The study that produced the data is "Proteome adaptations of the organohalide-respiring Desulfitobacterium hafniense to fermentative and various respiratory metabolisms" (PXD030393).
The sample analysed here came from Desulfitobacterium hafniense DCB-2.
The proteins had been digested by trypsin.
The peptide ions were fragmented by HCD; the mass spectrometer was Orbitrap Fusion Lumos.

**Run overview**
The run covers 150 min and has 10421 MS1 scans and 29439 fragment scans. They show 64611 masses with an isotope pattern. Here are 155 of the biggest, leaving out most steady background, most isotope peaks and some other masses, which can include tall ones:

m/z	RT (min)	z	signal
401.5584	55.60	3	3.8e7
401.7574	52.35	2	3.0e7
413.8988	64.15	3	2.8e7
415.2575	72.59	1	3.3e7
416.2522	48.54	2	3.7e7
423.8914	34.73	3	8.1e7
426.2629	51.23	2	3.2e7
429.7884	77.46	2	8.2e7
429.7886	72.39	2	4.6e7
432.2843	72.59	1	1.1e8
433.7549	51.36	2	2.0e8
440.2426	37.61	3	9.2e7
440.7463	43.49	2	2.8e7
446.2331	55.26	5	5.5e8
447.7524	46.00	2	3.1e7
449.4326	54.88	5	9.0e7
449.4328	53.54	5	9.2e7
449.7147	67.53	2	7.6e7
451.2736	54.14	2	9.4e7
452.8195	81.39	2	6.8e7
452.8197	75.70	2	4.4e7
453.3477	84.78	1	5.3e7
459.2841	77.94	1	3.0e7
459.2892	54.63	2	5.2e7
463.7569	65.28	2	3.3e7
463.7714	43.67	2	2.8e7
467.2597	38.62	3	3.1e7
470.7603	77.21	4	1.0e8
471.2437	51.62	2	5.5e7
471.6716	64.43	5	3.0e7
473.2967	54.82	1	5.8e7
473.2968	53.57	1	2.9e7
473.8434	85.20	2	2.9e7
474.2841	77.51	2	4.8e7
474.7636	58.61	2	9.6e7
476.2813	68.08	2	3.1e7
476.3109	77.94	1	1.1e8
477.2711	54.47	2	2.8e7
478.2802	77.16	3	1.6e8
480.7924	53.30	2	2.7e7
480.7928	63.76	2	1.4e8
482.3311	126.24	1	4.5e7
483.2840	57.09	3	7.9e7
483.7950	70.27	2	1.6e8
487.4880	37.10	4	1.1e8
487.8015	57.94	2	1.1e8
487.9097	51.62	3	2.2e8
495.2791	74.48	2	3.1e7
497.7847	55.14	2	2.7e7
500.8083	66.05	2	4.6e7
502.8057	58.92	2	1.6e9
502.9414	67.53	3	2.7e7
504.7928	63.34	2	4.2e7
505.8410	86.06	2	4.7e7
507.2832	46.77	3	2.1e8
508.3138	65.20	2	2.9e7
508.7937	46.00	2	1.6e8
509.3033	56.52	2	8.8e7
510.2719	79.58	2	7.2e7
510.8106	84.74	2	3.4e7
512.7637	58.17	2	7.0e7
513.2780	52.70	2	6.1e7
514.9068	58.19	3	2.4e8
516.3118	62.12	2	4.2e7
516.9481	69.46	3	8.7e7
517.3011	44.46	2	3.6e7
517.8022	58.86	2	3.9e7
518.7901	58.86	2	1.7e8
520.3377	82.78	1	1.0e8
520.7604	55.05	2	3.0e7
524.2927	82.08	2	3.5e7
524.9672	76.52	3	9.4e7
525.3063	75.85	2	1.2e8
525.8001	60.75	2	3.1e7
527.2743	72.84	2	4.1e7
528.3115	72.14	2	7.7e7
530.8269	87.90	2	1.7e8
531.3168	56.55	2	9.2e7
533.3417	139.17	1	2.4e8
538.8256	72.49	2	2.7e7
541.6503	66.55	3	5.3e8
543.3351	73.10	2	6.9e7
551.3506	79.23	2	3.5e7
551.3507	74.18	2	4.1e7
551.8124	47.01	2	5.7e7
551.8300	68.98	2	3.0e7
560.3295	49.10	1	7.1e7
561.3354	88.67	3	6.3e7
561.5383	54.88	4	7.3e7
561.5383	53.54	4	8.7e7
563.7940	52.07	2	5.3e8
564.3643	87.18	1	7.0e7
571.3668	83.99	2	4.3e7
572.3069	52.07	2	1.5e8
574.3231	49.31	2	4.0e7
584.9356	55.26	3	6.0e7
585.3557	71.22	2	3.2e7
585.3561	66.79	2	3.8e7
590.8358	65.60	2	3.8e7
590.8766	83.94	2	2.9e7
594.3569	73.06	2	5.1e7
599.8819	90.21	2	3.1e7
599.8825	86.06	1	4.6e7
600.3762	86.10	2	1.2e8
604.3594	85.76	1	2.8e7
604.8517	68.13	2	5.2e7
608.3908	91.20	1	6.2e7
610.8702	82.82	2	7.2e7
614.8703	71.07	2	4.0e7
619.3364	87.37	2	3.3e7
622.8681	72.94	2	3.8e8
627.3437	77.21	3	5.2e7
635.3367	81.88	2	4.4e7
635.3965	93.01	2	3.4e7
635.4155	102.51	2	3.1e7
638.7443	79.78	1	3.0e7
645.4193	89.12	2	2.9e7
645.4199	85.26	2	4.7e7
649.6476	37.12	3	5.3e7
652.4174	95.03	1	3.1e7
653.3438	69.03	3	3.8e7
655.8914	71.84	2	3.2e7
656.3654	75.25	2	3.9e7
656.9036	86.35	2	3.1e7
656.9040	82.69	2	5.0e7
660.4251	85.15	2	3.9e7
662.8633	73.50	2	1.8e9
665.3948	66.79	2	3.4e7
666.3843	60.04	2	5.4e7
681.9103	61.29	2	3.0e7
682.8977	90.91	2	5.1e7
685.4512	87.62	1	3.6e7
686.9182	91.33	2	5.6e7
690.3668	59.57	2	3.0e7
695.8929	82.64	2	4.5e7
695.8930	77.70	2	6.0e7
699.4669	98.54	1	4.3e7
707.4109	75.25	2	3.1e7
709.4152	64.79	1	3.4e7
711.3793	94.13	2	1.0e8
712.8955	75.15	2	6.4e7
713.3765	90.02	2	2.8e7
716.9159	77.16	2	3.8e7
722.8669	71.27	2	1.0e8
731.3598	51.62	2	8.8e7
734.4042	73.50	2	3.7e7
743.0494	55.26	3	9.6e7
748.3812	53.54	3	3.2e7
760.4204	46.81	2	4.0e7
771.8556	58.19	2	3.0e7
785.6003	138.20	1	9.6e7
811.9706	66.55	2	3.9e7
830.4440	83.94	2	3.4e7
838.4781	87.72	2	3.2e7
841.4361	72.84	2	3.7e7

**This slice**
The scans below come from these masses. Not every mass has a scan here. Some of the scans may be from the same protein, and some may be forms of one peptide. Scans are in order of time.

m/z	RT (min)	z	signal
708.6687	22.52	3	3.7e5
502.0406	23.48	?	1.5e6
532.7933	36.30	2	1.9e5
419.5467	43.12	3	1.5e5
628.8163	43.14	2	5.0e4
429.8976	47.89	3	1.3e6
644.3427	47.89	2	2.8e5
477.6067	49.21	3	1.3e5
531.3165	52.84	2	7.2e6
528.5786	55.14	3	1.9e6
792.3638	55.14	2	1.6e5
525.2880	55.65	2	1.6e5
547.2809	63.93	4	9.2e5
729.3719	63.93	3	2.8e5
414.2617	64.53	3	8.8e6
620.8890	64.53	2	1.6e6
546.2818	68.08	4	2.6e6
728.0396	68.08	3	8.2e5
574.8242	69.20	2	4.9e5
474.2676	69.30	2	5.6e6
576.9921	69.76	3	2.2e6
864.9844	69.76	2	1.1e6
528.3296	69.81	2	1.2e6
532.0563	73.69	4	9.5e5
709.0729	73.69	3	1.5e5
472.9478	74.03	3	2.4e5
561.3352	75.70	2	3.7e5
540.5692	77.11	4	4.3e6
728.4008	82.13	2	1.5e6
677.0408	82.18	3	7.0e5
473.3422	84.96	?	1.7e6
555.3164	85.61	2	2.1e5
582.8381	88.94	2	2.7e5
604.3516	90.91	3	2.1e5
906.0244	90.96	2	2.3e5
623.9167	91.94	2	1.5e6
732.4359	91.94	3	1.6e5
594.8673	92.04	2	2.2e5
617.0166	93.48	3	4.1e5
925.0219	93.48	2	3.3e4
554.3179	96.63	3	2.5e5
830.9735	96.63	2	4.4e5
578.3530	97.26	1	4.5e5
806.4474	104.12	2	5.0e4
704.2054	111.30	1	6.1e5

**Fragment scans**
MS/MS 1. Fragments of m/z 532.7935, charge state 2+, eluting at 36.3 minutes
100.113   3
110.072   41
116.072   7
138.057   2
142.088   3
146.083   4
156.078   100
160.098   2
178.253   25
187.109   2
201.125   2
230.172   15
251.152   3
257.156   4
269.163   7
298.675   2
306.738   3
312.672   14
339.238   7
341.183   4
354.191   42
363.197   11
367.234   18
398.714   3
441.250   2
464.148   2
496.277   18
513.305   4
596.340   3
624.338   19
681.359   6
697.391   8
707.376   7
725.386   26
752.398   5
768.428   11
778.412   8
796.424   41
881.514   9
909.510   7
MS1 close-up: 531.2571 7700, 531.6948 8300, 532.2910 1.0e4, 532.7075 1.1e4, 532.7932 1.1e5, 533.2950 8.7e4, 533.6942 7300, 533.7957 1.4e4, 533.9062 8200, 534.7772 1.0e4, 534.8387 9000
Interpretation: [TMT6plex]-HEQTAIH
Match confidence: near certain, 99%
Source protein: Acetolactate synthase (Dhaf_2482, B8FU96)
Peaks accounted for:
mz,ion
110.072,imm. H
156.078,y1
230.172,tag ion
251.152,y2-H2O
269.163,y2
339.238,a1
354.191,b4-H2O²⁺
363.197,b4²⁺
367.234,b1
398.714,b5²⁺
441.250,y4
496.277,b2
596.340,a3
624.338,b3
697.391,a4
707.376,b4-H2O
725.386,b4
768.428,a5
778.412,b5-H2O
796.424,b5
881.514,a6
909.510,b6

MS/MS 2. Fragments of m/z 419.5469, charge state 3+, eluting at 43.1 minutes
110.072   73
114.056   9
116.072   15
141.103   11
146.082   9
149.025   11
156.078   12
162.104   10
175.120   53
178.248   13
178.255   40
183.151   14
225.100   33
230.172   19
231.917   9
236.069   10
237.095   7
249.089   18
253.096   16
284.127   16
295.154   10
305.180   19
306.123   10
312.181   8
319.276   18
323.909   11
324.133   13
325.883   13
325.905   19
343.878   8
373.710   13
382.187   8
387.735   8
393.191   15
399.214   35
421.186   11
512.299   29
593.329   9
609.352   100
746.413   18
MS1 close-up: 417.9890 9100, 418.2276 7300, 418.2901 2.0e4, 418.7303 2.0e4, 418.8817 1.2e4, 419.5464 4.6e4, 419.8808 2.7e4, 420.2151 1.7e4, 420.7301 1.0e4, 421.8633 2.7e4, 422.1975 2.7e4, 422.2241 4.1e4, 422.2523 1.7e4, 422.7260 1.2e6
Interpretation: [Acetyl]-ANPADHPLSHR
Match confidence: near certain, 99%
Source protein: Ni/Fe-hydrogenase, b-type cytochrome subunit (Dhaf_2741, B8FWF5)
Peaks accounted for:
mz,ion
110.072,imm. H
114.056,b1
175.120,y1
225.100,SH internal
253.096,DH internal
284.127,PAD internal
295.154,y2-NH3
305.180,y5²⁺
312.181,y2
324.133,ADH internal
373.710,y6²⁺
382.187,y3-NH3
399.214,y3
421.186,PADH internal
512.299,y4
609.352,y5
746.413,y6

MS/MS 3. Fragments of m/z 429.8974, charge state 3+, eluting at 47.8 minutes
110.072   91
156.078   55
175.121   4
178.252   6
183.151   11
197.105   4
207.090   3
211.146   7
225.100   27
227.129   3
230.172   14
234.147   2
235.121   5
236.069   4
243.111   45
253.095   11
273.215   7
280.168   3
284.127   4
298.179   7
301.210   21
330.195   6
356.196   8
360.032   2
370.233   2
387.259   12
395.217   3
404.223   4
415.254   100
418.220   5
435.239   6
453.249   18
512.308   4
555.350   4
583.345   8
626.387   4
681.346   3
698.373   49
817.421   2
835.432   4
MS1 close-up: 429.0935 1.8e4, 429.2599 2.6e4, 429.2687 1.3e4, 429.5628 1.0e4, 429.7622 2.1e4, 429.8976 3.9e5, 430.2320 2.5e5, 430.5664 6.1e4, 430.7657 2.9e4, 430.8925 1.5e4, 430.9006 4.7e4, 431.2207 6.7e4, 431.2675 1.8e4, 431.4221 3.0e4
Interpretation: [TMT6plex]-ANPADHPLSH
Match confidence: near certain, 99%
Source protein: Ni/Fe-hydrogenase, b-type cytochrome subunit (Dhaf_2741, B8FWF5)
Peaks accounted for:
mz,ion
110.072,imm. H
156.078,y1
183.151,PL-CO internal
211.146,PL internal
225.100,y2-H2O
227.129,y4²⁺
230.172,tag ion
235.121,HP internal
243.111,y2
253.095,DH internal
273.215,a1
280.168,PLS-H2O internal
284.127,PAD internal
298.179,PLS internal
301.210,b1
356.196,y3
387.259,a2
415.254,b2
418.220,b6²⁺
435.239,y4-H2O
453.249,y4
512.308,b3
555.350,a4
583.345,b4
681.346,b5-NH3
698.373,b5
817.421,b6-H2O
835.432,b6

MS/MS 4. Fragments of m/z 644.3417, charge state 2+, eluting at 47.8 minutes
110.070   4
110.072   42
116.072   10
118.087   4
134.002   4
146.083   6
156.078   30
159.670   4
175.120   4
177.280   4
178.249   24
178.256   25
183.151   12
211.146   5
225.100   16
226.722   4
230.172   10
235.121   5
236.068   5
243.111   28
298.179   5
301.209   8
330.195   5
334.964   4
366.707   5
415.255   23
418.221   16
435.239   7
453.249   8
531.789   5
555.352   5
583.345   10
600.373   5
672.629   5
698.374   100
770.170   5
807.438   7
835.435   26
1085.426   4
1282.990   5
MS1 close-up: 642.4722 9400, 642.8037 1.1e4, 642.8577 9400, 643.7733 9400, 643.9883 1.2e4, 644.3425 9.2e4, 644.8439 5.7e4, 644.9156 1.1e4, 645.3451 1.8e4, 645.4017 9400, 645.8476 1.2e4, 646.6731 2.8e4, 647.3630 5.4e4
The same neutral mass as scan 3, at another charge and at about the same time. The peaks in common include that scan's b2, b4, b5, b6, b6²⁺, y1, y2 and y4.
Interpretation: [TMT6plex]-ANPADHPLSH
Match confidence: near certain, 99%
Source protein: Ni/Fe-hydrogenase, b-type cytochrome subunit (Dhaf_2741, B8FWF5)
Peaks accounted for:
mz,ion
110.072,imm. H
156.078,y1
183.151,PL-CO internal
211.146,PL internal
225.100,y2-H2O
230.172,tag ion
235.121,HP internal
243.111,y2
298.179,PLS internal
301.209,b1
415.255,b2
418.221,b6²⁺
435.239,y4-H2O
453.249,y4
555.352,a4
583.345,b4
698.374,b5
807.438,a6
835.435,b6

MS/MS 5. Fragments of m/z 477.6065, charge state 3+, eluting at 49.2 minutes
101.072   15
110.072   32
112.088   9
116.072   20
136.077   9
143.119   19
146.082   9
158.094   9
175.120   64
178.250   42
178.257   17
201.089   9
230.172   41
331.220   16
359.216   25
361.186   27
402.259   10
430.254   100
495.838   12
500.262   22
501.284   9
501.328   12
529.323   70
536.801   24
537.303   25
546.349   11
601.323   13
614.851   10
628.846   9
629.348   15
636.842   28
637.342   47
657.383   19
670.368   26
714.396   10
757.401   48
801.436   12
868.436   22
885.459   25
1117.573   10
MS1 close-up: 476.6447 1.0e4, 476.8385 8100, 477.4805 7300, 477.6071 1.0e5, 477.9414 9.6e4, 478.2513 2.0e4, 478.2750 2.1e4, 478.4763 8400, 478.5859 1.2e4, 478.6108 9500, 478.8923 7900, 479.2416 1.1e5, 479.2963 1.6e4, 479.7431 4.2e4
Interpretation: [TMT6plex]-EAVQSGLRGER
Match confidence: near certain, 98%
Source protein: L-serine dehydratase (Dhaf_3835, B8FS63)
Peaks accounted for:
mz,ion
101.072,imm. Q
112.088,imm. R-NH3
158.094,y1-NH3
175.120,y1
230.172,tag ion
331.220,a1
359.216,b1
361.186,y3
402.259,a2
430.254,b2
500.262,y4-NH3
501.284,y9²⁺
501.328,a3
529.323,b3
536.801,y10²⁺
537.303,y10²⁺+i
628.846,b10²⁺
657.383,b4
670.368,y6-NH3
757.401,y7-NH3
801.436,b6
885.459,y8-NH3

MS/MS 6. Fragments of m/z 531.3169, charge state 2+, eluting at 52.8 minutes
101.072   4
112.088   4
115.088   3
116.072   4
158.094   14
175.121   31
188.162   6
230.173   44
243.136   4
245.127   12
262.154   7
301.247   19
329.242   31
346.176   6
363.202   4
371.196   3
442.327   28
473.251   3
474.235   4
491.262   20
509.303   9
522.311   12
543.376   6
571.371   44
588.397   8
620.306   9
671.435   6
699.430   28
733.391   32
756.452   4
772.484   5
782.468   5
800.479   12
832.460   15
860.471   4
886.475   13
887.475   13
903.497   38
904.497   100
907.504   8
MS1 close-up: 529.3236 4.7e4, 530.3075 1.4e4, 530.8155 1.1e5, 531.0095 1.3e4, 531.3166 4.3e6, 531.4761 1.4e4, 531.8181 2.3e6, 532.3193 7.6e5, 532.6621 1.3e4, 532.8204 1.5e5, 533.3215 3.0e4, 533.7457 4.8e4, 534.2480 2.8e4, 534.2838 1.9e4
Interpretation: [TMT6plex]-VIEQTSR
Match confidence: near certain, 99%
Source protein: ATP-dependent Clp protease proteolytic subunit 1 (clpP1, Q250C6)
Peaks accounted for:
mz,ion
101.072,imm. Q
112.088,imm. R-NH3
158.094,y1-NH3
175.121,y1
230.173,tag ion
243.136,IE internal
245.127,y2-NH3
262.154,y2
301.247,a1
329.242,b1
346.176,y3-NH3
363.202,y3
371.196,IEQ internal
442.327,b2
473.251,y4-H2O
474.235,y4-NH3
491.262,y4
522.311,p-H2O²⁺
543.376,a3
571.371,b3
620.306,y5
671.435,a4
699.430,b4
733.391,y6
772.484,a5
782.468,b5-H2O
800.479,b5

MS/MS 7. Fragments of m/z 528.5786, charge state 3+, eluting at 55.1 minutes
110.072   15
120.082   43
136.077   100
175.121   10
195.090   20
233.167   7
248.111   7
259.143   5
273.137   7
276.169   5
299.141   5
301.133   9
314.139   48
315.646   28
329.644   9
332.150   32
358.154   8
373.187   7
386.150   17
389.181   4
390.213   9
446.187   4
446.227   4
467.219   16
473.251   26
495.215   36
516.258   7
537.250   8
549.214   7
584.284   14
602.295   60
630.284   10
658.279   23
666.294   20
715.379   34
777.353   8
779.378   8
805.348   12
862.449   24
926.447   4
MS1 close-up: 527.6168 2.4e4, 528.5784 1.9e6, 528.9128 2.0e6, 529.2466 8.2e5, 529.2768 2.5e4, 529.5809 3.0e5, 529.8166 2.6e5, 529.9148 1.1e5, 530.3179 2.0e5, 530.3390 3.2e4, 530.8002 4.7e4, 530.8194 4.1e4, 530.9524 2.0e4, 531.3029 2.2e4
Interpretation: HGHYYFIEM[Oxidation]NTR
Match confidence: near certain, 99%
Source protein: Biotin carboxylase (Dhaf_3507, B8FQ64)
Peaks accounted for:
mz,ion
110.072,imm. H
120.082,imm. F
136.077,imm. Y
175.121,y1
195.090,b2
248.111,b4²⁺
259.143,y2-NH3
273.137,HY-CO internal
276.169,y2
301.133,HY internal
314.139,b3-H2O
329.644,b5²⁺
332.150,b3
358.154,GHY internal
373.187,y3-NH3
390.213,y3
467.219,a4
473.251,y4-CH4SO
495.215,b4
537.250,y4
602.295,y5-CH4SO
630.284,a5
658.279,b5
666.294,y5
715.379,y6-CH4SO
777.353,a6
779.378,y6
805.348,b6
862.449,y7-CH4SO
926.447,y7

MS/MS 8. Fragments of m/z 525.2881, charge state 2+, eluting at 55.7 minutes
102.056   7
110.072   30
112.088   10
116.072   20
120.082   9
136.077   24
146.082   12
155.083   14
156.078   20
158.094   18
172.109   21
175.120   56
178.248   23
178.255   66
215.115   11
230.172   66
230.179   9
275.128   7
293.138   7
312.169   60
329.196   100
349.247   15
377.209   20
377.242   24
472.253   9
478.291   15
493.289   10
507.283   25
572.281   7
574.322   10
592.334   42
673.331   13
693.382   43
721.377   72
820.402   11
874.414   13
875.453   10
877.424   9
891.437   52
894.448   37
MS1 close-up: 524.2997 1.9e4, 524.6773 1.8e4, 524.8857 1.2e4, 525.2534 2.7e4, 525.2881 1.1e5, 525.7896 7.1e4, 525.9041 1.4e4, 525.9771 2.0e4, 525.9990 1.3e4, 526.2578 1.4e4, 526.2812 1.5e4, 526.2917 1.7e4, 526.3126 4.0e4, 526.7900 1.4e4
Interpretation: [TMT6plex]-FTNEPGR
Match confidence: very likely, 95%
Source protein: Uncharacterized protein (Dhaf_0281, B8G0T0)
Peaks accounted for:
mz,ion
102.056,imm. E
112.088,imm. R-NH3
120.082,imm. F
155.083,PG internal
158.094,y1-NH3
175.120,y1
215.115,y2-NH3
230.172,tag ion
312.169,y3-NH3
329.196,y3
349.247,a1
377.242,b1
478.291,b2
572.281,y5
574.322,b3-H2O
592.334,b3
673.331,y6
693.382,a4
721.377,b4
875.453,b6

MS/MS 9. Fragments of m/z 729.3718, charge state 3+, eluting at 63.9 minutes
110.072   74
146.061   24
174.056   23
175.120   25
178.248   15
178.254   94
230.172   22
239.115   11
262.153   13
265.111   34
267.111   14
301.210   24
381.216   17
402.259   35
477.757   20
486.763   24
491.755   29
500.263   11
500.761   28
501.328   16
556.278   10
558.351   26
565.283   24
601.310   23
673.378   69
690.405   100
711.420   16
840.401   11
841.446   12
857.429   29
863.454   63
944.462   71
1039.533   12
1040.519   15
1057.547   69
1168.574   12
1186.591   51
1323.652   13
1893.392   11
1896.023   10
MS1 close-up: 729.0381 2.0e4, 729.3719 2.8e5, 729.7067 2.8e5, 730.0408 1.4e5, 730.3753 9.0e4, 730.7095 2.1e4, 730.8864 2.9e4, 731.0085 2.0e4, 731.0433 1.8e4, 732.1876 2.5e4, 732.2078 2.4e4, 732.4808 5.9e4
Interpretation: [TMT6plex]-ATVGDW[Trp->Kynurenin]HELSQQTTHSR
Match confidence: very likely, 90%
Source protein: Putative signal transduction protein with CBS and DRTGG domains (Dhaf_2409, B8FTK3)
Peaks accounted for:
mz,ion
110.072,imm. H
175.120,y1
230.172,tag ion
239.115,TH internal
262.153,y2
267.111,HE internal
301.210,b1
402.259,b2
491.755,b7-H2O²⁺
500.263,y4
500.761,b7²⁺
501.328,b3
556.278,b8-H2O²⁺
558.351,b4
565.283,b8²⁺
601.310,y5
673.378,b5
840.401,y7-NH3
857.429,y7
863.454,b6
944.462,y8
1039.533,y9-H2O
1040.519,y9-NH3
1057.547,y9
1168.574,y10-H2O
1186.591,y10
1323.652,y11

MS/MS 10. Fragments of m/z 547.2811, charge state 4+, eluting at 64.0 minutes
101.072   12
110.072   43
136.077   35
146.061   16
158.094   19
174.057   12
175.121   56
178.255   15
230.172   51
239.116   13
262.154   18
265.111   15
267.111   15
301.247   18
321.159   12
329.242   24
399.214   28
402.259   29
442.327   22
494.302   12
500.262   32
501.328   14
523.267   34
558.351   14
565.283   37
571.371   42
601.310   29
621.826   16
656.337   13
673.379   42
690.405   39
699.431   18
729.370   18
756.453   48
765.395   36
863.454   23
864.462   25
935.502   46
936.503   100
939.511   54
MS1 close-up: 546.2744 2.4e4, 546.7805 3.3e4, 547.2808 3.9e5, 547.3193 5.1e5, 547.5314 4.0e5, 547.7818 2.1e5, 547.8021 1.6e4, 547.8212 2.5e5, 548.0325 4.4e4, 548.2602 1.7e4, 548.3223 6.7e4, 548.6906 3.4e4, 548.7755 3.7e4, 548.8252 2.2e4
The same neutral mass as scan 9, at another charge and at about the same time. The peaks in common include scan 9's b4, b5, b6, b8²⁺, y1, y2, y4 and y5.
Interpretation: [TMT6plex]-ATVGDW[Trp->Kynurenin]HELSQQTTHSR
Match confidence: very likely, 90%
Source protein: Putative signal transduction protein with CBS and DRTGG domains (Dhaf_2409, B8FTK3)
Peaks accounted for:
mz,ion
101.072,imm. Q
110.072,imm. H
158.094,y1-NH3
175.121,y1
230.172,tag ion
262.154,y2
399.214,y3
402.259,b2
500.262,y4
501.328,b3
558.351,b4
565.283,b8²⁺
601.310,y5
621.826,b9²⁺
656.337,b10-H2O²⁺
673.379,b5
729.370,y6
863.454,b6
864.462,b6+i

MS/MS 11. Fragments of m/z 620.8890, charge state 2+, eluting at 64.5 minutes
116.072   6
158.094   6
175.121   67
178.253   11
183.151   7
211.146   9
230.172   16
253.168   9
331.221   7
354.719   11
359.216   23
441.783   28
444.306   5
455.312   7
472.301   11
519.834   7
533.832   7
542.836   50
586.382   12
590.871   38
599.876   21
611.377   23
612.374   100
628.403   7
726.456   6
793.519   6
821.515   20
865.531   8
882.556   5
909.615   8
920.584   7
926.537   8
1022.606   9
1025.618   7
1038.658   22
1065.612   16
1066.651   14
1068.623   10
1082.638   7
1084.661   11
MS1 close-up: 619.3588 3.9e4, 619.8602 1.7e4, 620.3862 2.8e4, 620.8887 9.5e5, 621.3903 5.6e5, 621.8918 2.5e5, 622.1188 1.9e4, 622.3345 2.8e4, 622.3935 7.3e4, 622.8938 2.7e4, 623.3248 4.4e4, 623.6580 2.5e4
Interpretation: [TMT6plex]-EIRPLVER
Match confidence: very likely, 90%
Source protein: Endonuclease MutS2 (mutS2, B8G0M9)
Peaks accounted for:
mz,ion
158.094,y1-NH3
175.121,y1
183.151,PL-CO internal
211.146,PL internal
230.172,tag ion
331.221,a1
354.719,b4-NH3²⁺
359.216,b1
441.783,y7²⁺
444.306,a2
472.301,b2
533.832,b7²⁺
611.377,b3-NH3
612.374,p-NH3²⁺
628.403,b3
821.515,b5-NH3
865.531,y7-NH3
882.556,y7
920.584,b6-NH3
1038.658,a7
1066.651,b7

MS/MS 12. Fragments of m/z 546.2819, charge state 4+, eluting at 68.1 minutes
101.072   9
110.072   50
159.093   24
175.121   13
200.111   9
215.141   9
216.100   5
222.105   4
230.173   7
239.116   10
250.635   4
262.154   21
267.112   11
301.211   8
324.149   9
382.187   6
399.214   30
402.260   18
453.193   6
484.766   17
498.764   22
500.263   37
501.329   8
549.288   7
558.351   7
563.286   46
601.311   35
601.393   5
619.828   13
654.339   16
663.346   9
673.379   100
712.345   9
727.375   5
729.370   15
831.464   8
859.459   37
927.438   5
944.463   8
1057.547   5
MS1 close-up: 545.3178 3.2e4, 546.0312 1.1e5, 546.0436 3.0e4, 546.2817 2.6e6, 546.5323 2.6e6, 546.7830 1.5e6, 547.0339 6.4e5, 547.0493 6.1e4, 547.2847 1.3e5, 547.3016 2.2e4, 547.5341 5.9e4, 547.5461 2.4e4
Against scan 9, this peptide measures about 4.00 Da lighter. Shared peaks include that scan's b4, b5, y1, y2, y4, y5, y8 and y9. Moved by the same mass, divided by the ion's charge: scan 9's b6 to 859.459, b7²⁺ to 498.764, b8²⁺ to 563.286.
Interpretation: [TMT6plex]-ATVGDWHELSQQTTHSR
Match confidence: near certain, 99%
Source protein: Putative signal transduction protein with CBS and DRTGG domains (Dhaf_2409, B8FTK3)
Peaks accounted for:
mz,ion
101.072,imm. Q
110.072,imm. H
159.093,imm. W
175.121,y1
200.111,y3²⁺
216.100,SQ internal
230.173,tag ion
239.116,TH internal
250.635,y4²⁺
262.154,y2
267.112,HE internal
301.211,b1
324.149,WH internal
382.187,y3-NH3
399.214,y3
402.260,b2
453.193,WHE internal
498.764,b7²⁺
500.263,y4
501.329,b3
558.351,b4
563.286,b8²⁺
601.311,y5
619.828,b9²⁺
654.339,b10-H2O²⁺
663.346,b10²⁺
673.379,b5
712.345,y6-NH3
727.375,b11²⁺
729.370,y6
831.464,a6
859.459,b6
927.438,y8-NH3
944.463,y8
1057.547,y9

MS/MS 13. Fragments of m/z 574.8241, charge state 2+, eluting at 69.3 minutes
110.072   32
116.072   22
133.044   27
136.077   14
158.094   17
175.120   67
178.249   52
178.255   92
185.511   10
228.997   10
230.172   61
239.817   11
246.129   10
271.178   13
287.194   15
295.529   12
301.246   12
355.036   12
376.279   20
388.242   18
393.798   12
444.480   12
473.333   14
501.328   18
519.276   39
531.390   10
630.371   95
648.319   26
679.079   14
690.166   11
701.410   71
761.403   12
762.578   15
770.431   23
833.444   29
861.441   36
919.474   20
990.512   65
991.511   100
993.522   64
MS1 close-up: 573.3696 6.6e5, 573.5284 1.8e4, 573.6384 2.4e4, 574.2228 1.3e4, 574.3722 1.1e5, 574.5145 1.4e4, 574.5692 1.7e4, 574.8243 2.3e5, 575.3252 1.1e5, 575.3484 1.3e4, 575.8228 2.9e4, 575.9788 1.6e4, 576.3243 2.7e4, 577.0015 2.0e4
Interpretation: [TMT6plex]-GTLEAC[Carbamidomethyl]LR
Match confidence: near certain, 99%
Source protein: Glycosyl transferase family 2 (Dhaf_4474, B8FWH8)
Peaks accounted for:
mz,ion
133.044,imm. C(cam)
158.094,y1-NH3
175.120,y1
230.172,tag ion
271.178,y2-NH3
287.194,b1
388.242,b2
473.333,a3
501.328,b3
519.276,y4
630.371,b4
648.319,y5
701.410,b5
761.403,y6
833.444,a6
861.441,b6

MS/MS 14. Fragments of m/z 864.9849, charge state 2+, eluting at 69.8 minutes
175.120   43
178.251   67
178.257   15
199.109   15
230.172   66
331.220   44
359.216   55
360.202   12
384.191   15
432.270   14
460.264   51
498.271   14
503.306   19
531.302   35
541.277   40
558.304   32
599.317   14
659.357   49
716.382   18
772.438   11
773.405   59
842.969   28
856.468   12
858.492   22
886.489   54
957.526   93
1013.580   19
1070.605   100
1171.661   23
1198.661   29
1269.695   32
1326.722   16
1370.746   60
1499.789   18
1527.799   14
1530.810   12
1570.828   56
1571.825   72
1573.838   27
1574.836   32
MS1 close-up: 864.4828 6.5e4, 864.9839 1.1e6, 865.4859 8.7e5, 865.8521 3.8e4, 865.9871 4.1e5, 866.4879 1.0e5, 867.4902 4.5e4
Interpretation: [TMT6plex]-ETAQGGLAITPTGQR
Match confidence: near certain, 99%
Source protein: L-serine dehydratase (Dhaf_3835, B8FS63)
Peaks accounted for:
mz,ion
175.120,y1
199.109,TP internal
230.172,tag ion
331.220,a1
359.216,b1
360.202,y3
384.191,PTGQ internal
432.270,a2
460.264,b2
503.306,a3
531.302,b3
541.277,y5-NH3
558.304,y5
659.357,b4
716.382,b5
772.438,y7
773.405,b6
856.468,p-NH3²⁺
858.492,a7
886.489,b7
957.526,b8
1013.580,y10
1070.605,b9
1171.661,b10
1198.661,y12
1269.695,y13
1370.746,y14

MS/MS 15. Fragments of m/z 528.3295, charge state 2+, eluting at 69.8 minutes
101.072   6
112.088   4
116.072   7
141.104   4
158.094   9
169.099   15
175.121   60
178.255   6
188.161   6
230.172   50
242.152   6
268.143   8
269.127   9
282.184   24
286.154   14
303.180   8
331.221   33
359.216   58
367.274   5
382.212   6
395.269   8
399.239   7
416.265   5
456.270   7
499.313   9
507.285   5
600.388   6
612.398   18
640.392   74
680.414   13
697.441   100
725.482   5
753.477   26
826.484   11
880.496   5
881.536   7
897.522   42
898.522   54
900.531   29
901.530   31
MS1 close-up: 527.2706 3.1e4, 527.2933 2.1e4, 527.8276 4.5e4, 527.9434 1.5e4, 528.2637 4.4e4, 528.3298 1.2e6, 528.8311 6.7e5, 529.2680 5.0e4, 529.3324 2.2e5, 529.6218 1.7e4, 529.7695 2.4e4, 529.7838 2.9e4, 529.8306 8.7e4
Interpretation: [TMT6plex]-EPALLQR
Match confidence: very likely, 95%
Source protein: DEAD/DEAH box helicase domain protein (Dhaf_3073, B8G035)
Peaks accounted for:
mz,ion
101.072,imm. Q
112.088,imm. R-NH3
141.104,PA-CO internal
158.094,y1-NH3
169.099,PA internal
175.121,y1
230.172,tag ion
242.152,LQ internal
282.184,PAL internal
286.154,y2-NH3
303.180,y2
331.221,a1
359.216,b1
395.269,PALL internal
399.239,y3-NH3
416.265,y3
456.270,b2
499.313,a3
600.388,y5
612.398,a4
640.392,b4
680.414,y6-NH3
697.441,y6
725.482,a5
753.477,b5
881.536,b6

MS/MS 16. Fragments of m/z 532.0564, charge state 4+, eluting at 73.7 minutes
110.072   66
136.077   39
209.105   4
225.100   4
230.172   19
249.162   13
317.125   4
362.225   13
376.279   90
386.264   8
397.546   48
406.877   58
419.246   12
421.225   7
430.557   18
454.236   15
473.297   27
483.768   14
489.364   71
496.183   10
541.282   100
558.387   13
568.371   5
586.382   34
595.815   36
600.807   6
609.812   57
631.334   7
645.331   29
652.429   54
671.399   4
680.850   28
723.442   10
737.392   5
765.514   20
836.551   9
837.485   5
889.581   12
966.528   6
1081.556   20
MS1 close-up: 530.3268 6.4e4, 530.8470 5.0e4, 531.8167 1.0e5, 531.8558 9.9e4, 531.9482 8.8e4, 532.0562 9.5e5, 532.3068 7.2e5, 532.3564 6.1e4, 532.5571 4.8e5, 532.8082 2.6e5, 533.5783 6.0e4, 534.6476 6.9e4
Interpretation: [TMT6plex]-GVSIHNEDHAALYIK[TMT6plex]
Match confidence: near certain, 99%
Source protein: Dockerin type 1 (Dhaf_2307, B8FTA4)
Peaks accounted for:
mz,ion
110.072,imm. H
136.077,imm. Y
209.105,HA internal
230.172,tag ion
362.225,b5²⁺
376.279,y1
386.264,b2
406.877,b9³⁺
419.246,b6²⁺
430.557,b10³⁺
454.236,b11³⁺
473.297,b3
483.768,b7²⁺
489.364,y2
496.183,HNED internal
541.282,b8²⁺
558.387,a4
568.371,b4-H2O
586.382,b4
600.807,b9-H2O²⁺
609.812,b9²⁺
645.331,b10²⁺
652.429,y3
680.850,b11²⁺
723.442,b5
737.392,b12²⁺
765.514,y4
836.551,y5
837.485,b6
966.528,b7
1081.556,b8

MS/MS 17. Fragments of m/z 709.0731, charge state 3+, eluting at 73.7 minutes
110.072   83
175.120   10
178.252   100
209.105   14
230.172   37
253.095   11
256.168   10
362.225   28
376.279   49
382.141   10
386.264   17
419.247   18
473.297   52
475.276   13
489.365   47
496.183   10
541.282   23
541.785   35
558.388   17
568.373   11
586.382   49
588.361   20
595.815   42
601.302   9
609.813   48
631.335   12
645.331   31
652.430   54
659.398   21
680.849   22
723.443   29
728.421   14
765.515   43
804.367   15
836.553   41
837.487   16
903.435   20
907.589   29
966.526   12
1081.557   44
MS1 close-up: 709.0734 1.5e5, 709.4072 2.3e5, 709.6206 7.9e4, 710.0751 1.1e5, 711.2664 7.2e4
The same neutral mass as scan 16, in a different charge state and at about the same time. The peaks in common include scan 16's b9²⁺, b10²⁺, b11²⁺, y1, y2, y3, y4 and y5.
Interpretation: [TMT6plex]-GVSIHNEDHAALYIK[TMT6plex]
Match confidence: near certain, 99%
Source protein: Dockerin type 1 (Dhaf_2307, B8FTA4)
Peaks accounted for:
mz,ion
110.072,imm. H
209.105,HA internal
230.172,tag ion
253.095,DH internal
256.168,AAL internal
362.225,b5²⁺
376.279,y1
382.141,EDH internal
386.264,b2
419.247,b6²⁺
473.297,b3
489.365,y2
496.183,HNED internal
541.282,b8²⁺
558.388,a4
568.373,b4-H2O
586.382,b4
601.302,b9-NH3²⁺
609.813,b9²⁺
645.331,b10²⁺
652.430,y3
680.849,b11²⁺
723.443,b5
765.515,y4
836.553,y5
837.487,b6
907.589,y6
966.526,b7
1081.557,b8

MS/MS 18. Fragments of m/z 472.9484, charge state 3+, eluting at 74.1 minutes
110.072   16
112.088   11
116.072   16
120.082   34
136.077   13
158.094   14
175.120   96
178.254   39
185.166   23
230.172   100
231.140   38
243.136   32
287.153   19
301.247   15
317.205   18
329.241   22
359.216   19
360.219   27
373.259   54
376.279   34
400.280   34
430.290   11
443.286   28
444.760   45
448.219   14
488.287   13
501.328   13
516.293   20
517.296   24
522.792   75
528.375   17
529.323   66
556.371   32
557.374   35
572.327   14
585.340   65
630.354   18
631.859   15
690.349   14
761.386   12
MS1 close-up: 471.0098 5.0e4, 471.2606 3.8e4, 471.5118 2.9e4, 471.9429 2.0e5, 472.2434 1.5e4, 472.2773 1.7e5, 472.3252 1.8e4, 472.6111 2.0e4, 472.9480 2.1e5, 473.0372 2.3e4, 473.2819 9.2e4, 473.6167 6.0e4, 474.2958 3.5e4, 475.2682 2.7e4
Interpretation: [TMT6plex]-VAEFRPDVVR
Match confidence: near certain, 99%
Source protein: Transcription-repair-coupling factor (mfd, B8FZB7)
Peaks accounted for:
mz,ion
112.088,imm. R-NH3
120.082,imm. F
158.094,y1-NH3
175.120,y1
230.172,tag ion
301.247,a1
329.241,b1
373.259,y3
400.280,b2
444.760,y7²⁺
488.287,y4
501.328,a3
522.792,b7²⁺
529.323,b3
572.327,b8²⁺
585.340,y5

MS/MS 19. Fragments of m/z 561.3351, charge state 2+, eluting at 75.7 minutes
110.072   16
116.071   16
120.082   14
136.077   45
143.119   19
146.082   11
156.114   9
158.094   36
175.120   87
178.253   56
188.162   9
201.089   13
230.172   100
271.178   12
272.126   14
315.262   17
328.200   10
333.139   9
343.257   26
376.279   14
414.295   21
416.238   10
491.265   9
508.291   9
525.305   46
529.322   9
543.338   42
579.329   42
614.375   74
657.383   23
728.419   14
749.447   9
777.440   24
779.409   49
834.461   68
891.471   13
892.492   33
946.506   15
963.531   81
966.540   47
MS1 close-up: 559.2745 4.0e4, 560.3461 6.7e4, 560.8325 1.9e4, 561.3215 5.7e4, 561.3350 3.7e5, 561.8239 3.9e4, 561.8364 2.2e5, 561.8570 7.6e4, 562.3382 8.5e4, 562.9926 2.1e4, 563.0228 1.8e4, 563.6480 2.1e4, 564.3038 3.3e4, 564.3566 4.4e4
Interpretation: [TMT6plex]-IAEAYGIR
Match confidence: near certain, 99%
Source protein: Acetolactate synthase (Dhaf_2482, B8FU96)
Peaks accounted for:
mz,ion
136.077,imm. Y
158.094,y1-NH3
175.120,y1
201.089,AE internal
230.172,tag ion
271.178,y2-NH3
272.126,AEA internal
315.262,a1
328.200,y3-NH3
343.257,b1
414.295,b2
491.265,y4-NH3
508.291,y4
543.338,b3
579.329,y5
614.375,b4
749.447,a5
777.440,b5
779.409,y7
834.461,b6

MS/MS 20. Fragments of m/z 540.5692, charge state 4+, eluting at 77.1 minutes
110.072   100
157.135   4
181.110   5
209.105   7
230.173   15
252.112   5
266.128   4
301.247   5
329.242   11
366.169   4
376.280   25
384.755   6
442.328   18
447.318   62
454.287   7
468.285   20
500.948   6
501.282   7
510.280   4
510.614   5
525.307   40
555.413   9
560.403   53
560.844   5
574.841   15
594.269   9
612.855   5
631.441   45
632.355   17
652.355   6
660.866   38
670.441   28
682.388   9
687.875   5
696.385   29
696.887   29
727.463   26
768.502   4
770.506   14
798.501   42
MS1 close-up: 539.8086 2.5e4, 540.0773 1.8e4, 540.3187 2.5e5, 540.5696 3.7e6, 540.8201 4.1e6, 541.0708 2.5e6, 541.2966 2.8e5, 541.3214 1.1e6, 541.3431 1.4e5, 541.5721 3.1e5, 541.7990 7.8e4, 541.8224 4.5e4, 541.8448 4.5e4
Interpretation: [TMT6plex]-VLIDGAHNVDGAHALAK[TMT6plex]
Match confidence: near certain, 99%
Source protein: tetrahydrofolate synthase (Dhaf_4360, B8FVG3)
Peaks accounted for:
mz,ion
110.072,imm. H
181.110,AH-CO internal
209.105,AH internal
230.173,tag ion
252.112,HN internal
266.128,GAH internal
301.247,a1
329.242,b1
376.280,y1
384.755,y5²⁺
442.328,b2
447.318,y2
468.285,b7²⁺
510.280,b13³⁺
510.614,b13³⁺+i
525.307,b8²⁺
555.413,b3
560.403,y3
574.841,b9²⁺
612.855,y10²⁺
631.441,y4
632.355,b10²⁺
652.355,b11-NH3²⁺
660.866,b11²⁺
670.441,b4
687.875,b12-NH3²⁺
696.385,b12²⁺
696.887,b12²⁺+i
727.463,b5
768.502,y5
770.506,a6
798.501,b6

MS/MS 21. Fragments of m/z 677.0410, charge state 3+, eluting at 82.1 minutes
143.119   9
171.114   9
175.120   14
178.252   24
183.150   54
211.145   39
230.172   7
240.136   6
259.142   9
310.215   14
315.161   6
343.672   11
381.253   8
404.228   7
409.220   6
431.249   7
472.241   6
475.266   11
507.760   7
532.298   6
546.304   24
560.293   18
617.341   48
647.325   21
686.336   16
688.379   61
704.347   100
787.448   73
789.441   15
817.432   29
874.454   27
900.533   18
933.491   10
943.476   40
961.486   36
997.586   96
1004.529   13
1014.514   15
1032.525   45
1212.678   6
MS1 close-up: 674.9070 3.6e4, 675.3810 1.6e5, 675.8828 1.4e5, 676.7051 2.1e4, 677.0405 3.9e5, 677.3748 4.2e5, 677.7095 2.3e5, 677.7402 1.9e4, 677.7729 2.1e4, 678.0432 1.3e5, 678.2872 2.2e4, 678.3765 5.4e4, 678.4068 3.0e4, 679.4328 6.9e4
Interpretation: [TMT6plex]-SNESGLGSAPIVAAAAQTR
Match confidence: near certain, 99%
Source protein: Amino acid carrier protein (Dhaf_4884, B8G0E2)
Peaks accounted for:
mz,ion
143.119,GL-CO internal
171.114,GL internal
175.120,y1
183.150,PI-CO internal
211.145,PI internal
230.172,tag ion
259.142,y2-NH3
310.215,PIV internal
381.253,APIV internal
404.228,y3
431.249,b2
475.266,y4
532.298,a3
546.304,y5
560.293,b3
617.341,y6
647.325,b4
686.336,b5-H2O
688.379,y7
704.347,b5
787.448,y8
789.441,a6
817.432,b6
874.454,b7
900.533,y9
933.491,a8
943.476,b8-H2O
961.486,b8
997.586,y10
1004.529,a9
1014.514,b9-H2O
1032.525,b9
1212.678,y13

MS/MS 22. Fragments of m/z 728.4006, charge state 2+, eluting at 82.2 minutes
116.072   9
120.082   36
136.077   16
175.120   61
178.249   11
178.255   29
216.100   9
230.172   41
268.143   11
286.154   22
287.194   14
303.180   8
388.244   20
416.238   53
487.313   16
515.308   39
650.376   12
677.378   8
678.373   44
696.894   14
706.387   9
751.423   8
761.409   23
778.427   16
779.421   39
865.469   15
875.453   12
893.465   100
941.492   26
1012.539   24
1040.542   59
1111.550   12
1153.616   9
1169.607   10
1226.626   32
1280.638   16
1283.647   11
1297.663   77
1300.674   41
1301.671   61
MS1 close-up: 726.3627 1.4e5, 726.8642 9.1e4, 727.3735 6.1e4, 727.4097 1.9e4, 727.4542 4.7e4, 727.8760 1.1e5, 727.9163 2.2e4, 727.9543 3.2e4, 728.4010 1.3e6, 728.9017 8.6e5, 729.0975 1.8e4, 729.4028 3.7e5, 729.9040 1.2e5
Interpretation: [TMT6plex]-GEVYTNFIQR
Match confidence: near certain, 99%
Source protein: Biotin carboxylase (Dhaf_3507, B8FQ64)
Peaks accounted for:
mz,ion
120.082,imm. F
136.077,imm. Y
175.120,y1
216.100,TN internal
230.172,tag ion
286.154,y2-NH3
287.194,b1
303.180,y2
388.244,a2
416.238,b2
487.313,a3
515.308,b3
650.376,a4
677.378,y5
678.373,b4
751.423,a5
761.409,b5-H2O
778.427,y6
779.421,b5
865.469,a6
875.453,b6-H2O
893.465,b6
941.492,y7
1012.539,a7
1040.542,b7
1153.616,b8
1169.607,y9

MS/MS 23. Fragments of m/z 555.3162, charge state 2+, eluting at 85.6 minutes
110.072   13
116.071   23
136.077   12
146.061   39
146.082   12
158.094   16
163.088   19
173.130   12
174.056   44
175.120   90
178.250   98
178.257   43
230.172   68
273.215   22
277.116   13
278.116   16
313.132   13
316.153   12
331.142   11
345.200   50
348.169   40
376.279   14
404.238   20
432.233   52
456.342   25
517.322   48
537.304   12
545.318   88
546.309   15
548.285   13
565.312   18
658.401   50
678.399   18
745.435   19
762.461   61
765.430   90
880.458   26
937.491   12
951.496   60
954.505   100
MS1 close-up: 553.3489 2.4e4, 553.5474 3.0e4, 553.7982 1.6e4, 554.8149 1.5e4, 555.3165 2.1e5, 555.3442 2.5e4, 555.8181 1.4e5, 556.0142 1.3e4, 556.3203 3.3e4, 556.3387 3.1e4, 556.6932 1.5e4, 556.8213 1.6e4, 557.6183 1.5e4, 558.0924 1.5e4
Interpretation: [TMT6plex]-DSILSW[Trp->Kynurenin]R
Match confidence: very likely, 90%
Source protein: Metal dependent phosphohydrolase (Dhaf_3139, B8G0A1)
Peaks accounted for:
mz,ion
158.094,y1-NH3
175.120,y1
230.172,tag ion
278.116,SW[Trp->Kynurenin] internal
345.200,b1
348.169,y2-NH3
404.238,a2
432.233,b2
517.322,a3
545.318,b3
546.309,p-H2O²⁺
548.285,y4-NH3
565.312,y4
658.401,b4
678.399,y5
745.435,b5
765.430,y6

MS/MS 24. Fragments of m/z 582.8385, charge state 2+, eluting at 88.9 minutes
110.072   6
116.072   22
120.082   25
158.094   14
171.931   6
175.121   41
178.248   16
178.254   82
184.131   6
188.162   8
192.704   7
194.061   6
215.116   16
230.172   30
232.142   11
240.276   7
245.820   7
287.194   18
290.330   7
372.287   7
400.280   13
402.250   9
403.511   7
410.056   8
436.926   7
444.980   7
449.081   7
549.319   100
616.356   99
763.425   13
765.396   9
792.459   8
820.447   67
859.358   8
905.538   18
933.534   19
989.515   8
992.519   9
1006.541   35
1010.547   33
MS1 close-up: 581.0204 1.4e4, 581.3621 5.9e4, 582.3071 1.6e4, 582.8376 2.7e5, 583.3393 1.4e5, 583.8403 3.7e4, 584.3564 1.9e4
Interpretation: [TMT6plex]-GLTDFGLGR
Match confidence: near certain, 99%
Source protein: DNA polymerase I (polA, B8FU82)
Peaks accounted for:
mz,ion
120.082,imm. F
158.094,y1-NH3
175.121,y1
215.116,y2-NH3
230.172,tag ion
232.142,y2
287.194,b1
372.287,a2
400.280,b2
402.250,y4
549.319,y5
616.356,b4
763.425,b5
765.396,y7
820.447,b6
905.538,a7
933.534,b7

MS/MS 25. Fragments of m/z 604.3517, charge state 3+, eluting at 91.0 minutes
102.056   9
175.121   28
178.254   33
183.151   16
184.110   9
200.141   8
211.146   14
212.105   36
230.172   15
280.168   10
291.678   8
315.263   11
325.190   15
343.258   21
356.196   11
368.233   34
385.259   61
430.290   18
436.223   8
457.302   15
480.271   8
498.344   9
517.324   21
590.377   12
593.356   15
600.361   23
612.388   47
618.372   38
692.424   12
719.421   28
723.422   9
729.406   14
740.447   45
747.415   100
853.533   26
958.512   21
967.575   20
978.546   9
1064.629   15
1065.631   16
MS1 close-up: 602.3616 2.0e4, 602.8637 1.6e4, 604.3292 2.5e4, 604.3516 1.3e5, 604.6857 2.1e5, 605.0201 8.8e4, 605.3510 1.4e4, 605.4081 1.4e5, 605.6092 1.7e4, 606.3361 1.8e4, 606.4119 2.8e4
Interpretation: [TMT6plex]-LSSTEPNLQNIPIR
Match confidence: near certain, 99%
Source protein: DNA polymerase I (polA, B8FU82)
Peaks accounted for:
mz,ion
102.056,imm. E
175.121,y1
183.151,IP-CO internal
184.110,PN-CO internal
211.146,IP internal
212.105,PN internal
230.172,tag ion
315.263,a1
325.190,PNL internal
343.258,b1
356.196,NLQ internal
368.233,y3-NH3
385.259,y3
430.290,b2
498.344,y4
517.324,b3
590.377,a4
600.361,b4-H2O
612.388,y5
618.372,b4
719.421,a5
723.422,y6-NH3
729.406,b5-H2O
740.447,y6
747.415,b5
853.533,y7
958.512,b7
967.575,y8
1064.629,y9
1065.631,y9+i

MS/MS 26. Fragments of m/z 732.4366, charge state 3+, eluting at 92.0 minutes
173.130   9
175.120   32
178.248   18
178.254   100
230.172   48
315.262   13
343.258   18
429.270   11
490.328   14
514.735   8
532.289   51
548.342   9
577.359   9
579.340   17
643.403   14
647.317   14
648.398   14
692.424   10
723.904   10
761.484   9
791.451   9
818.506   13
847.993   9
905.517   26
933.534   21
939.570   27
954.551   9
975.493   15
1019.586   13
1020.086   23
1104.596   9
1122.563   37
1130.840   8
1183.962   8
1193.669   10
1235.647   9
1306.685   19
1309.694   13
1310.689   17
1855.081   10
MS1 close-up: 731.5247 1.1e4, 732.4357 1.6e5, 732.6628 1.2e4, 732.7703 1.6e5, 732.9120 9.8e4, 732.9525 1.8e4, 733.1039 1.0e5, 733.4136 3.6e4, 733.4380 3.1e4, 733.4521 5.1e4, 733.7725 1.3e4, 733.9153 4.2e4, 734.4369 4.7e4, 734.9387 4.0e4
Interpretation: [TMT6plex]-AGAITVTAADRPEVLNVIR
Match confidence: very likely, 90%
Source protein: tetrahydrofolate synthase (Dhaf_4360, B8FVG3)
Peaks accounted for:
mz,ion
175.120,y1
230.172,tag ion
429.270,b3
548.342,y9²⁺
643.403,b5
791.451,b14²⁺
847.993,b15²⁺
939.570,y8
954.551,b17²⁺
1193.669,y10-NH3

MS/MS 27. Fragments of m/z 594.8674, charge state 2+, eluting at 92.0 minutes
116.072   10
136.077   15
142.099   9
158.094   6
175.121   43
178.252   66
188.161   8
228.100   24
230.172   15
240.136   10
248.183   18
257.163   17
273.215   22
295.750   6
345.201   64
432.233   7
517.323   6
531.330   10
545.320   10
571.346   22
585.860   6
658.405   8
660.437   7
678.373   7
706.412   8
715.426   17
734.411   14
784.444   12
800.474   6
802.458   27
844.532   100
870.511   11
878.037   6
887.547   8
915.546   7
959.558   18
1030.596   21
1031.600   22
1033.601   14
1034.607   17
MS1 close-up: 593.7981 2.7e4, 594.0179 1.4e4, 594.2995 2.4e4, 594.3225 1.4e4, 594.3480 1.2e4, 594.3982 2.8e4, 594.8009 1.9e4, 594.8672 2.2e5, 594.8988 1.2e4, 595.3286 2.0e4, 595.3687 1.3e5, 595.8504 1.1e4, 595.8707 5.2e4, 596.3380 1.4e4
Interpretation: [TMT6plex]-N[Deamidated]SLIGSIVR
Match confidence: near certain, 99%
Source protein: Trk system potassium uptake protein TrkA (Dhaf_2907, B8FYK7)
Peaks accounted for:
mz,ion
158.094,y1-NH3
175.121,y1
230.172,tag ion
257.163,y2-NH3
345.201,b1
432.233,b2
517.323,a3
531.330,y5
545.320,b3
585.860,p-H2O²⁺
658.405,b4
715.426,b5
784.444,b6-H2O
802.458,b6
844.532,y8
887.547,a7
915.546,b7

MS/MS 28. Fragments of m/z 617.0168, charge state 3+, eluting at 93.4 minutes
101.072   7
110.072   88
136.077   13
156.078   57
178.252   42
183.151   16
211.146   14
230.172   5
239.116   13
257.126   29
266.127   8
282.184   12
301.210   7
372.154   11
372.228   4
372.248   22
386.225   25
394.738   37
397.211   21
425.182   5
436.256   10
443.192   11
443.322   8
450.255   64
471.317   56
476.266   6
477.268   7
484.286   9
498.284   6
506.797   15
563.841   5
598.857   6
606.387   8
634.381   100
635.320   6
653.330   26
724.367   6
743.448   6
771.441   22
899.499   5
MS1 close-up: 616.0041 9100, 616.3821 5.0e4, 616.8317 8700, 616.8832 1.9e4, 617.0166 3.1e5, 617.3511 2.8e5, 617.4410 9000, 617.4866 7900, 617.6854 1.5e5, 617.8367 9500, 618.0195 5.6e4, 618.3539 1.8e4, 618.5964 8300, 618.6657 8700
Interpretation: [TMT6plex]-AAVYHQLLAPLADTH
Match confidence: near certain, 99%
Source protein: Glutamine--scyllo-inositol transaminase (Dhaf_4493, B8FWJ6)
Peaks accounted for:
mz,ion
101.072,imm. Q
110.072,imm. H
136.077,imm. Y
156.078,y1
183.151,PL-CO internal
211.146,PL internal
230.172,tag ion
239.116,y2-H2O
257.126,y2
266.127,HQ internal
282.184,LAP internal
301.210,b1
372.154,y3
372.248,b2
386.225,b5²⁺
397.211,PLAD internal
425.182,y4-H2O
443.192,y4
443.322,a3
450.255,b6²⁺
471.317,b3
498.284,b7-NH3²⁺
506.797,b7²⁺
598.857,b9²⁺
606.387,a4
634.381,b4
635.320,y6-H2O
653.330,y6
724.367,y7
743.448,a5
771.441,b5
899.499,b6

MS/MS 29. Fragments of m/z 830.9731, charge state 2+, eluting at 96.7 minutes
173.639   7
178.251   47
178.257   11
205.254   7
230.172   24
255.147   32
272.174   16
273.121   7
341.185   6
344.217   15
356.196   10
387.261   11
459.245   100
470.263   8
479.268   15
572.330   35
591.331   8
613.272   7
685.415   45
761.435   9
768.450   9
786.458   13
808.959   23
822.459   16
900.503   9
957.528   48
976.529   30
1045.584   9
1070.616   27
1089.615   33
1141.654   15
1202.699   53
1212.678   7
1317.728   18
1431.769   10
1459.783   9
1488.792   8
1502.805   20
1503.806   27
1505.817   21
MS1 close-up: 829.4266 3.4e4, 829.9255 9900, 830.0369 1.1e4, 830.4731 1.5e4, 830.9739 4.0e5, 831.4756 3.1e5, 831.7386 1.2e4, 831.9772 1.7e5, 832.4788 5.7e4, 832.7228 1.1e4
Interpretation: [TMT6plex]-NDIITNGLAFTPR
Match confidence: near certain, 99%
Source protein: Radical SAM domain protein (Dhaf_4175, B8FTU1)
Peaks accounted for:
mz,ion
230.172,tag ion
255.147,y2-NH3
272.174,y2
273.121,TNG internal
344.217,b1
356.196,y3-NH3
459.245,b2
572.330,b3
591.331,y5
685.415,b4
761.435,y7
768.450,b5-H2O
786.458,b5
822.459,p-NH3²⁺
900.503,b6
957.528,b7
976.529,y9
1070.616,b8
1089.615,y10
1141.654,b9
1202.699,y11
1317.728,y12

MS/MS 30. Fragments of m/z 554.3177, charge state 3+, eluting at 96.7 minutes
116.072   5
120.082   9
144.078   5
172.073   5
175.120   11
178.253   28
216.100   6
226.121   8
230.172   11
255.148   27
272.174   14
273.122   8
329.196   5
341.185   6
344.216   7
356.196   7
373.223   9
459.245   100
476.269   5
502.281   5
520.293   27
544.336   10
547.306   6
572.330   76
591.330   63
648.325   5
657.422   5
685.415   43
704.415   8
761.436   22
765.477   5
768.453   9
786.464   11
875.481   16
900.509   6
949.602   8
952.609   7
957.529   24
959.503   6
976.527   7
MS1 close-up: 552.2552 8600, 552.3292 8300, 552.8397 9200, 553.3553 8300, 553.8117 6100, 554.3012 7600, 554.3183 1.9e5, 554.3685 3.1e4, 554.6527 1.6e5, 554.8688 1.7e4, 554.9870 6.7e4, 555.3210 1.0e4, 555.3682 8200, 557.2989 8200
Same neutral mass as scan 29, at another charge and at about the same time. Shared peaks include scan 29's b4, b5, b6, b7, y2, y5, y7 and y9.
Interpretation: [TMT6plex]-NDIITNGLAFTPR
Match confidence: near certain, 99%
Source protein: Radical SAM domain protein (Dhaf_4175, B8FTU1)
Peaks accounted for:
mz,ion
120.082,imm. F
144.078,NG-CO internal
172.073,NG internal
175.120,y1
216.100,TN internal
230.172,tag ion
255.148,y2-NH3
272.174,y2
273.122,TNG internal
344.216,b1
356.196,y3-NH3
373.223,y3
459.245,b2
502.281,y4-H2O
520.293,y4
544.336,a3
572.330,b3
591.330,y5
657.422,a4
685.415,b4
704.415,y6
761.436,y7
768.453,b5-H2O
786.464,b5
875.481,y8
900.509,b6
957.529,b7
959.503,y9-NH3
976.527,y9

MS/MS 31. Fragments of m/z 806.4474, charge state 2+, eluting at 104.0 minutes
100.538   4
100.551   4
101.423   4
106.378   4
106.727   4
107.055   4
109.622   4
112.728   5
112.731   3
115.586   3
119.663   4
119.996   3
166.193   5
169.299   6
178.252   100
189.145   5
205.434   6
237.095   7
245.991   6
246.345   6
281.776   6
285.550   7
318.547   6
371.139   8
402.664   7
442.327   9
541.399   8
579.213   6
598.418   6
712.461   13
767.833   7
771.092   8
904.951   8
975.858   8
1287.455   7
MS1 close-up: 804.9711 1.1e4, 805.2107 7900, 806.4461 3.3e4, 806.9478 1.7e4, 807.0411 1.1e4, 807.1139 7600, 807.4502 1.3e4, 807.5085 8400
Interpretation: no peptide assigned

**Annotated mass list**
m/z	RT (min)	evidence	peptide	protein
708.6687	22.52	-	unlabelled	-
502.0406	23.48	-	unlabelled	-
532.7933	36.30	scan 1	[TMT6plex]-HEQTAIH	Acetolactate synthase (B8FU96)
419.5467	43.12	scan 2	[Acetyl]-ANPADHPLSHR	Ni/Fe-hydrogenase, b-type cytochrome subunit (B8FWF5)
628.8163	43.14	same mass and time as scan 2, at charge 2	[Acetyl]-ANPADHPLSHR	Ni/Fe-hydrogenase, b-type cytochrome subunit (B8FWF5)
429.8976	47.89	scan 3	[TMT6plex]-ANPADHPLSH	Ni/Fe-hydrogenase, b-type cytochrome subunit (B8FWF5)
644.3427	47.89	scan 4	[TMT6plex]-ANPADHPLSH	Ni/Fe-hydrogenase, b-type cytochrome subunit (B8FWF5)
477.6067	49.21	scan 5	[TMT6plex]-EAVQSGLRGER	L-serine dehydratase (B8FS63)
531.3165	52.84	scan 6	[TMT6plex]-VIEQTSR	clpP1
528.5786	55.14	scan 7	HGHYYFIEM[Oxidation]NTR	Biotin carboxylase (B8FQ64)
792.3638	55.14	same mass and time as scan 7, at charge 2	HGHYYFIEM[Oxidation]NTR	Biotin carboxylase (B8FQ64)
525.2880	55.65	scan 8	[TMT6plex]-FTNEPGR	Uncharacterized protein (B8G0T0)
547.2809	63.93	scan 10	[TMT6plex]-ATVGDW[Trp->Kynurenin]HELSQQTTHSR	Putative signal transduction protein with CBS and DRTGG domains (B8FTK3)
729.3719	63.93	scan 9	[TMT6plex]-ATVGDW[Trp->Kynurenin]HELSQQTTHSR	Putative signal transduction protein with CBS and DRTGG domains (B8FTK3)
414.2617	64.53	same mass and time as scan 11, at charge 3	[TMT6plex]-EIRPLVER	mutS2
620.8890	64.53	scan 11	[TMT6plex]-EIRPLVER	mutS2
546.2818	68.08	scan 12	[TMT6plex]-ATVGDWHELSQQTTHSR	Putative signal transduction protein with CBS and DRTGG domains (B8FTK3)
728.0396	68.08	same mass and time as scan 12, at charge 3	[TMT6plex]-ATVGDWHELSQQTTHSR	Putative signal transduction protein with CBS and DRTGG domains (B8FTK3)
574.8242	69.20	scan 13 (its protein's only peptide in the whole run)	[TMT6plex]-GTLEAC[Carbamidomethyl]LR	Glycosyl transferase family 2 (B8FWH8) (rests on one peptide)
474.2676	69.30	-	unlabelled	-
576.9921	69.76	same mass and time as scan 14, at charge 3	[TMT6plex]-ETAQGGLAITPTGQR	L-serine dehydratase (B8FS63)
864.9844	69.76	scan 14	[TMT6plex]-ETAQGGLAITPTGQR	L-serine dehydratase (B8FS63)
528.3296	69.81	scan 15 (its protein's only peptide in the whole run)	[TMT6plex]-EPALLQR	DEAD/DEAH box helicase domain protein (B8G035) (rests on one peptide)
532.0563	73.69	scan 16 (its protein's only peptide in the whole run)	[TMT6plex]-GVSIHNEDHAALYIK[TMT6plex]	Dockerin type 1 (B8FTA4) (rests on one peptide)
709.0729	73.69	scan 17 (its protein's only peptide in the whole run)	[TMT6plex]-GVSIHNEDHAALYIK[TMT6plex]	Dockerin type 1 (B8FTA4) (rests on one peptide)
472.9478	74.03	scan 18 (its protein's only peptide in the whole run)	[TMT6plex]-VAEFRPDVVR	mfd (rests on one peptide)
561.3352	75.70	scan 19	[TMT6plex]-IAEAYGIR	Acetolactate synthase (B8FU96)
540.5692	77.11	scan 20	[TMT6plex]-VLIDGAHNVDGAHALAK[TMT6plex]	tetrahydrofolate synthase (B8FVG3)
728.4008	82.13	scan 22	[TMT6plex]-GEVYTNFIQR	Biotin carboxylase (B8FQ64)
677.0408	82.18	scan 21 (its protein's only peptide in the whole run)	[TMT6plex]-SNESGLGSAPIVAAAAQTR	Amino acid carrier protein (B8G0E2) (rests on one peptide)
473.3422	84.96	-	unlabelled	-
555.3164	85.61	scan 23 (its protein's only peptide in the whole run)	[TMT6plex]-DSILSW[Trp->Kynurenin]R	Metal dependent phosphohydrolase (B8G0A1) (rests on one peptide)
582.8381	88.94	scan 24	[TMT6plex]-GLTDFGLGR	polA
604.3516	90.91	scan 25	[TMT6plex]-LSSTEPNLQNIPIR	polA
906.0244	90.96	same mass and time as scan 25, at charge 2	[TMT6plex]-LSSTEPNLQNIPIR	polA
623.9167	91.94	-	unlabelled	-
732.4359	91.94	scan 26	[TMT6plex]-AGAITVTAADRPEVLNVIR	tetrahydrofolate synthase (B8FVG3)
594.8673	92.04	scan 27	[TMT6plex]-N[Deamidated]SLIGSIVR	Trk system potassium uptake protein TrkA (B8FYK7)
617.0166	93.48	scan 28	[TMT6plex]-AAVYHQLLAPLADTH	Glutamine--scyllo-inositol transaminase (B8FWJ6)
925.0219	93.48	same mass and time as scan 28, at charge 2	[TMT6plex]-AAVYHQLLAPLADTH	Glutamine--scyllo-inositol transaminase (B8FWJ6)
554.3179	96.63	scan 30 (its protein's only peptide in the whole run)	[TMT6plex]-NDIITNGLAFTPR	Radical SAM domain protein (B8FTU1) (rests on one peptide)
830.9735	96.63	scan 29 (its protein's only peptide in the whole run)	[TMT6plex]-NDIITNGLAFTPR	Radical SAM domain protein (B8FTU1) (rests on one peptide)
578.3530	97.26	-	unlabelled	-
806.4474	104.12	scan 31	unlabelled	-
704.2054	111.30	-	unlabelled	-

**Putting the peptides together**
- Scans 1 and 19: 2 peptides of Acetolactate synthase (Dhaf_2482, B8FU96). These scans cover residues 56-62 and 502-509 of its 561 residues.
- Scans 2, 3 and 4: 2 peptides of Ni/Fe-hydrogenase, b-type cytochrome subunit (Dhaf_2741, B8FWF5). These scans cover residues 2-12 of its 207 residues.
- Scans 5 and 14: 2 peptides of L-serine dehydratase (Dhaf_3835, B8FS63). These scans cover residues 50-60 and 267-281 of its 287 residues.
- Scans 7 and 22: 2 peptides of Biotin carboxylase (Dhaf_3507, B8FQ64). These scans cover residues 281-292 and 434-443 of its 448 residues.
- Scans 20 and 26: 2 peptides of tetrahydrofolate synthase (Dhaf_4360, B8FVG3). These scans cover residues 215-233 and 334-350 of its 459 residues.
- Scans 24 and 25: 2 peptides of DNA polymerase I (polA, B8FU82). These scans cover residues 610-623 and 709-717 of its 873 residues.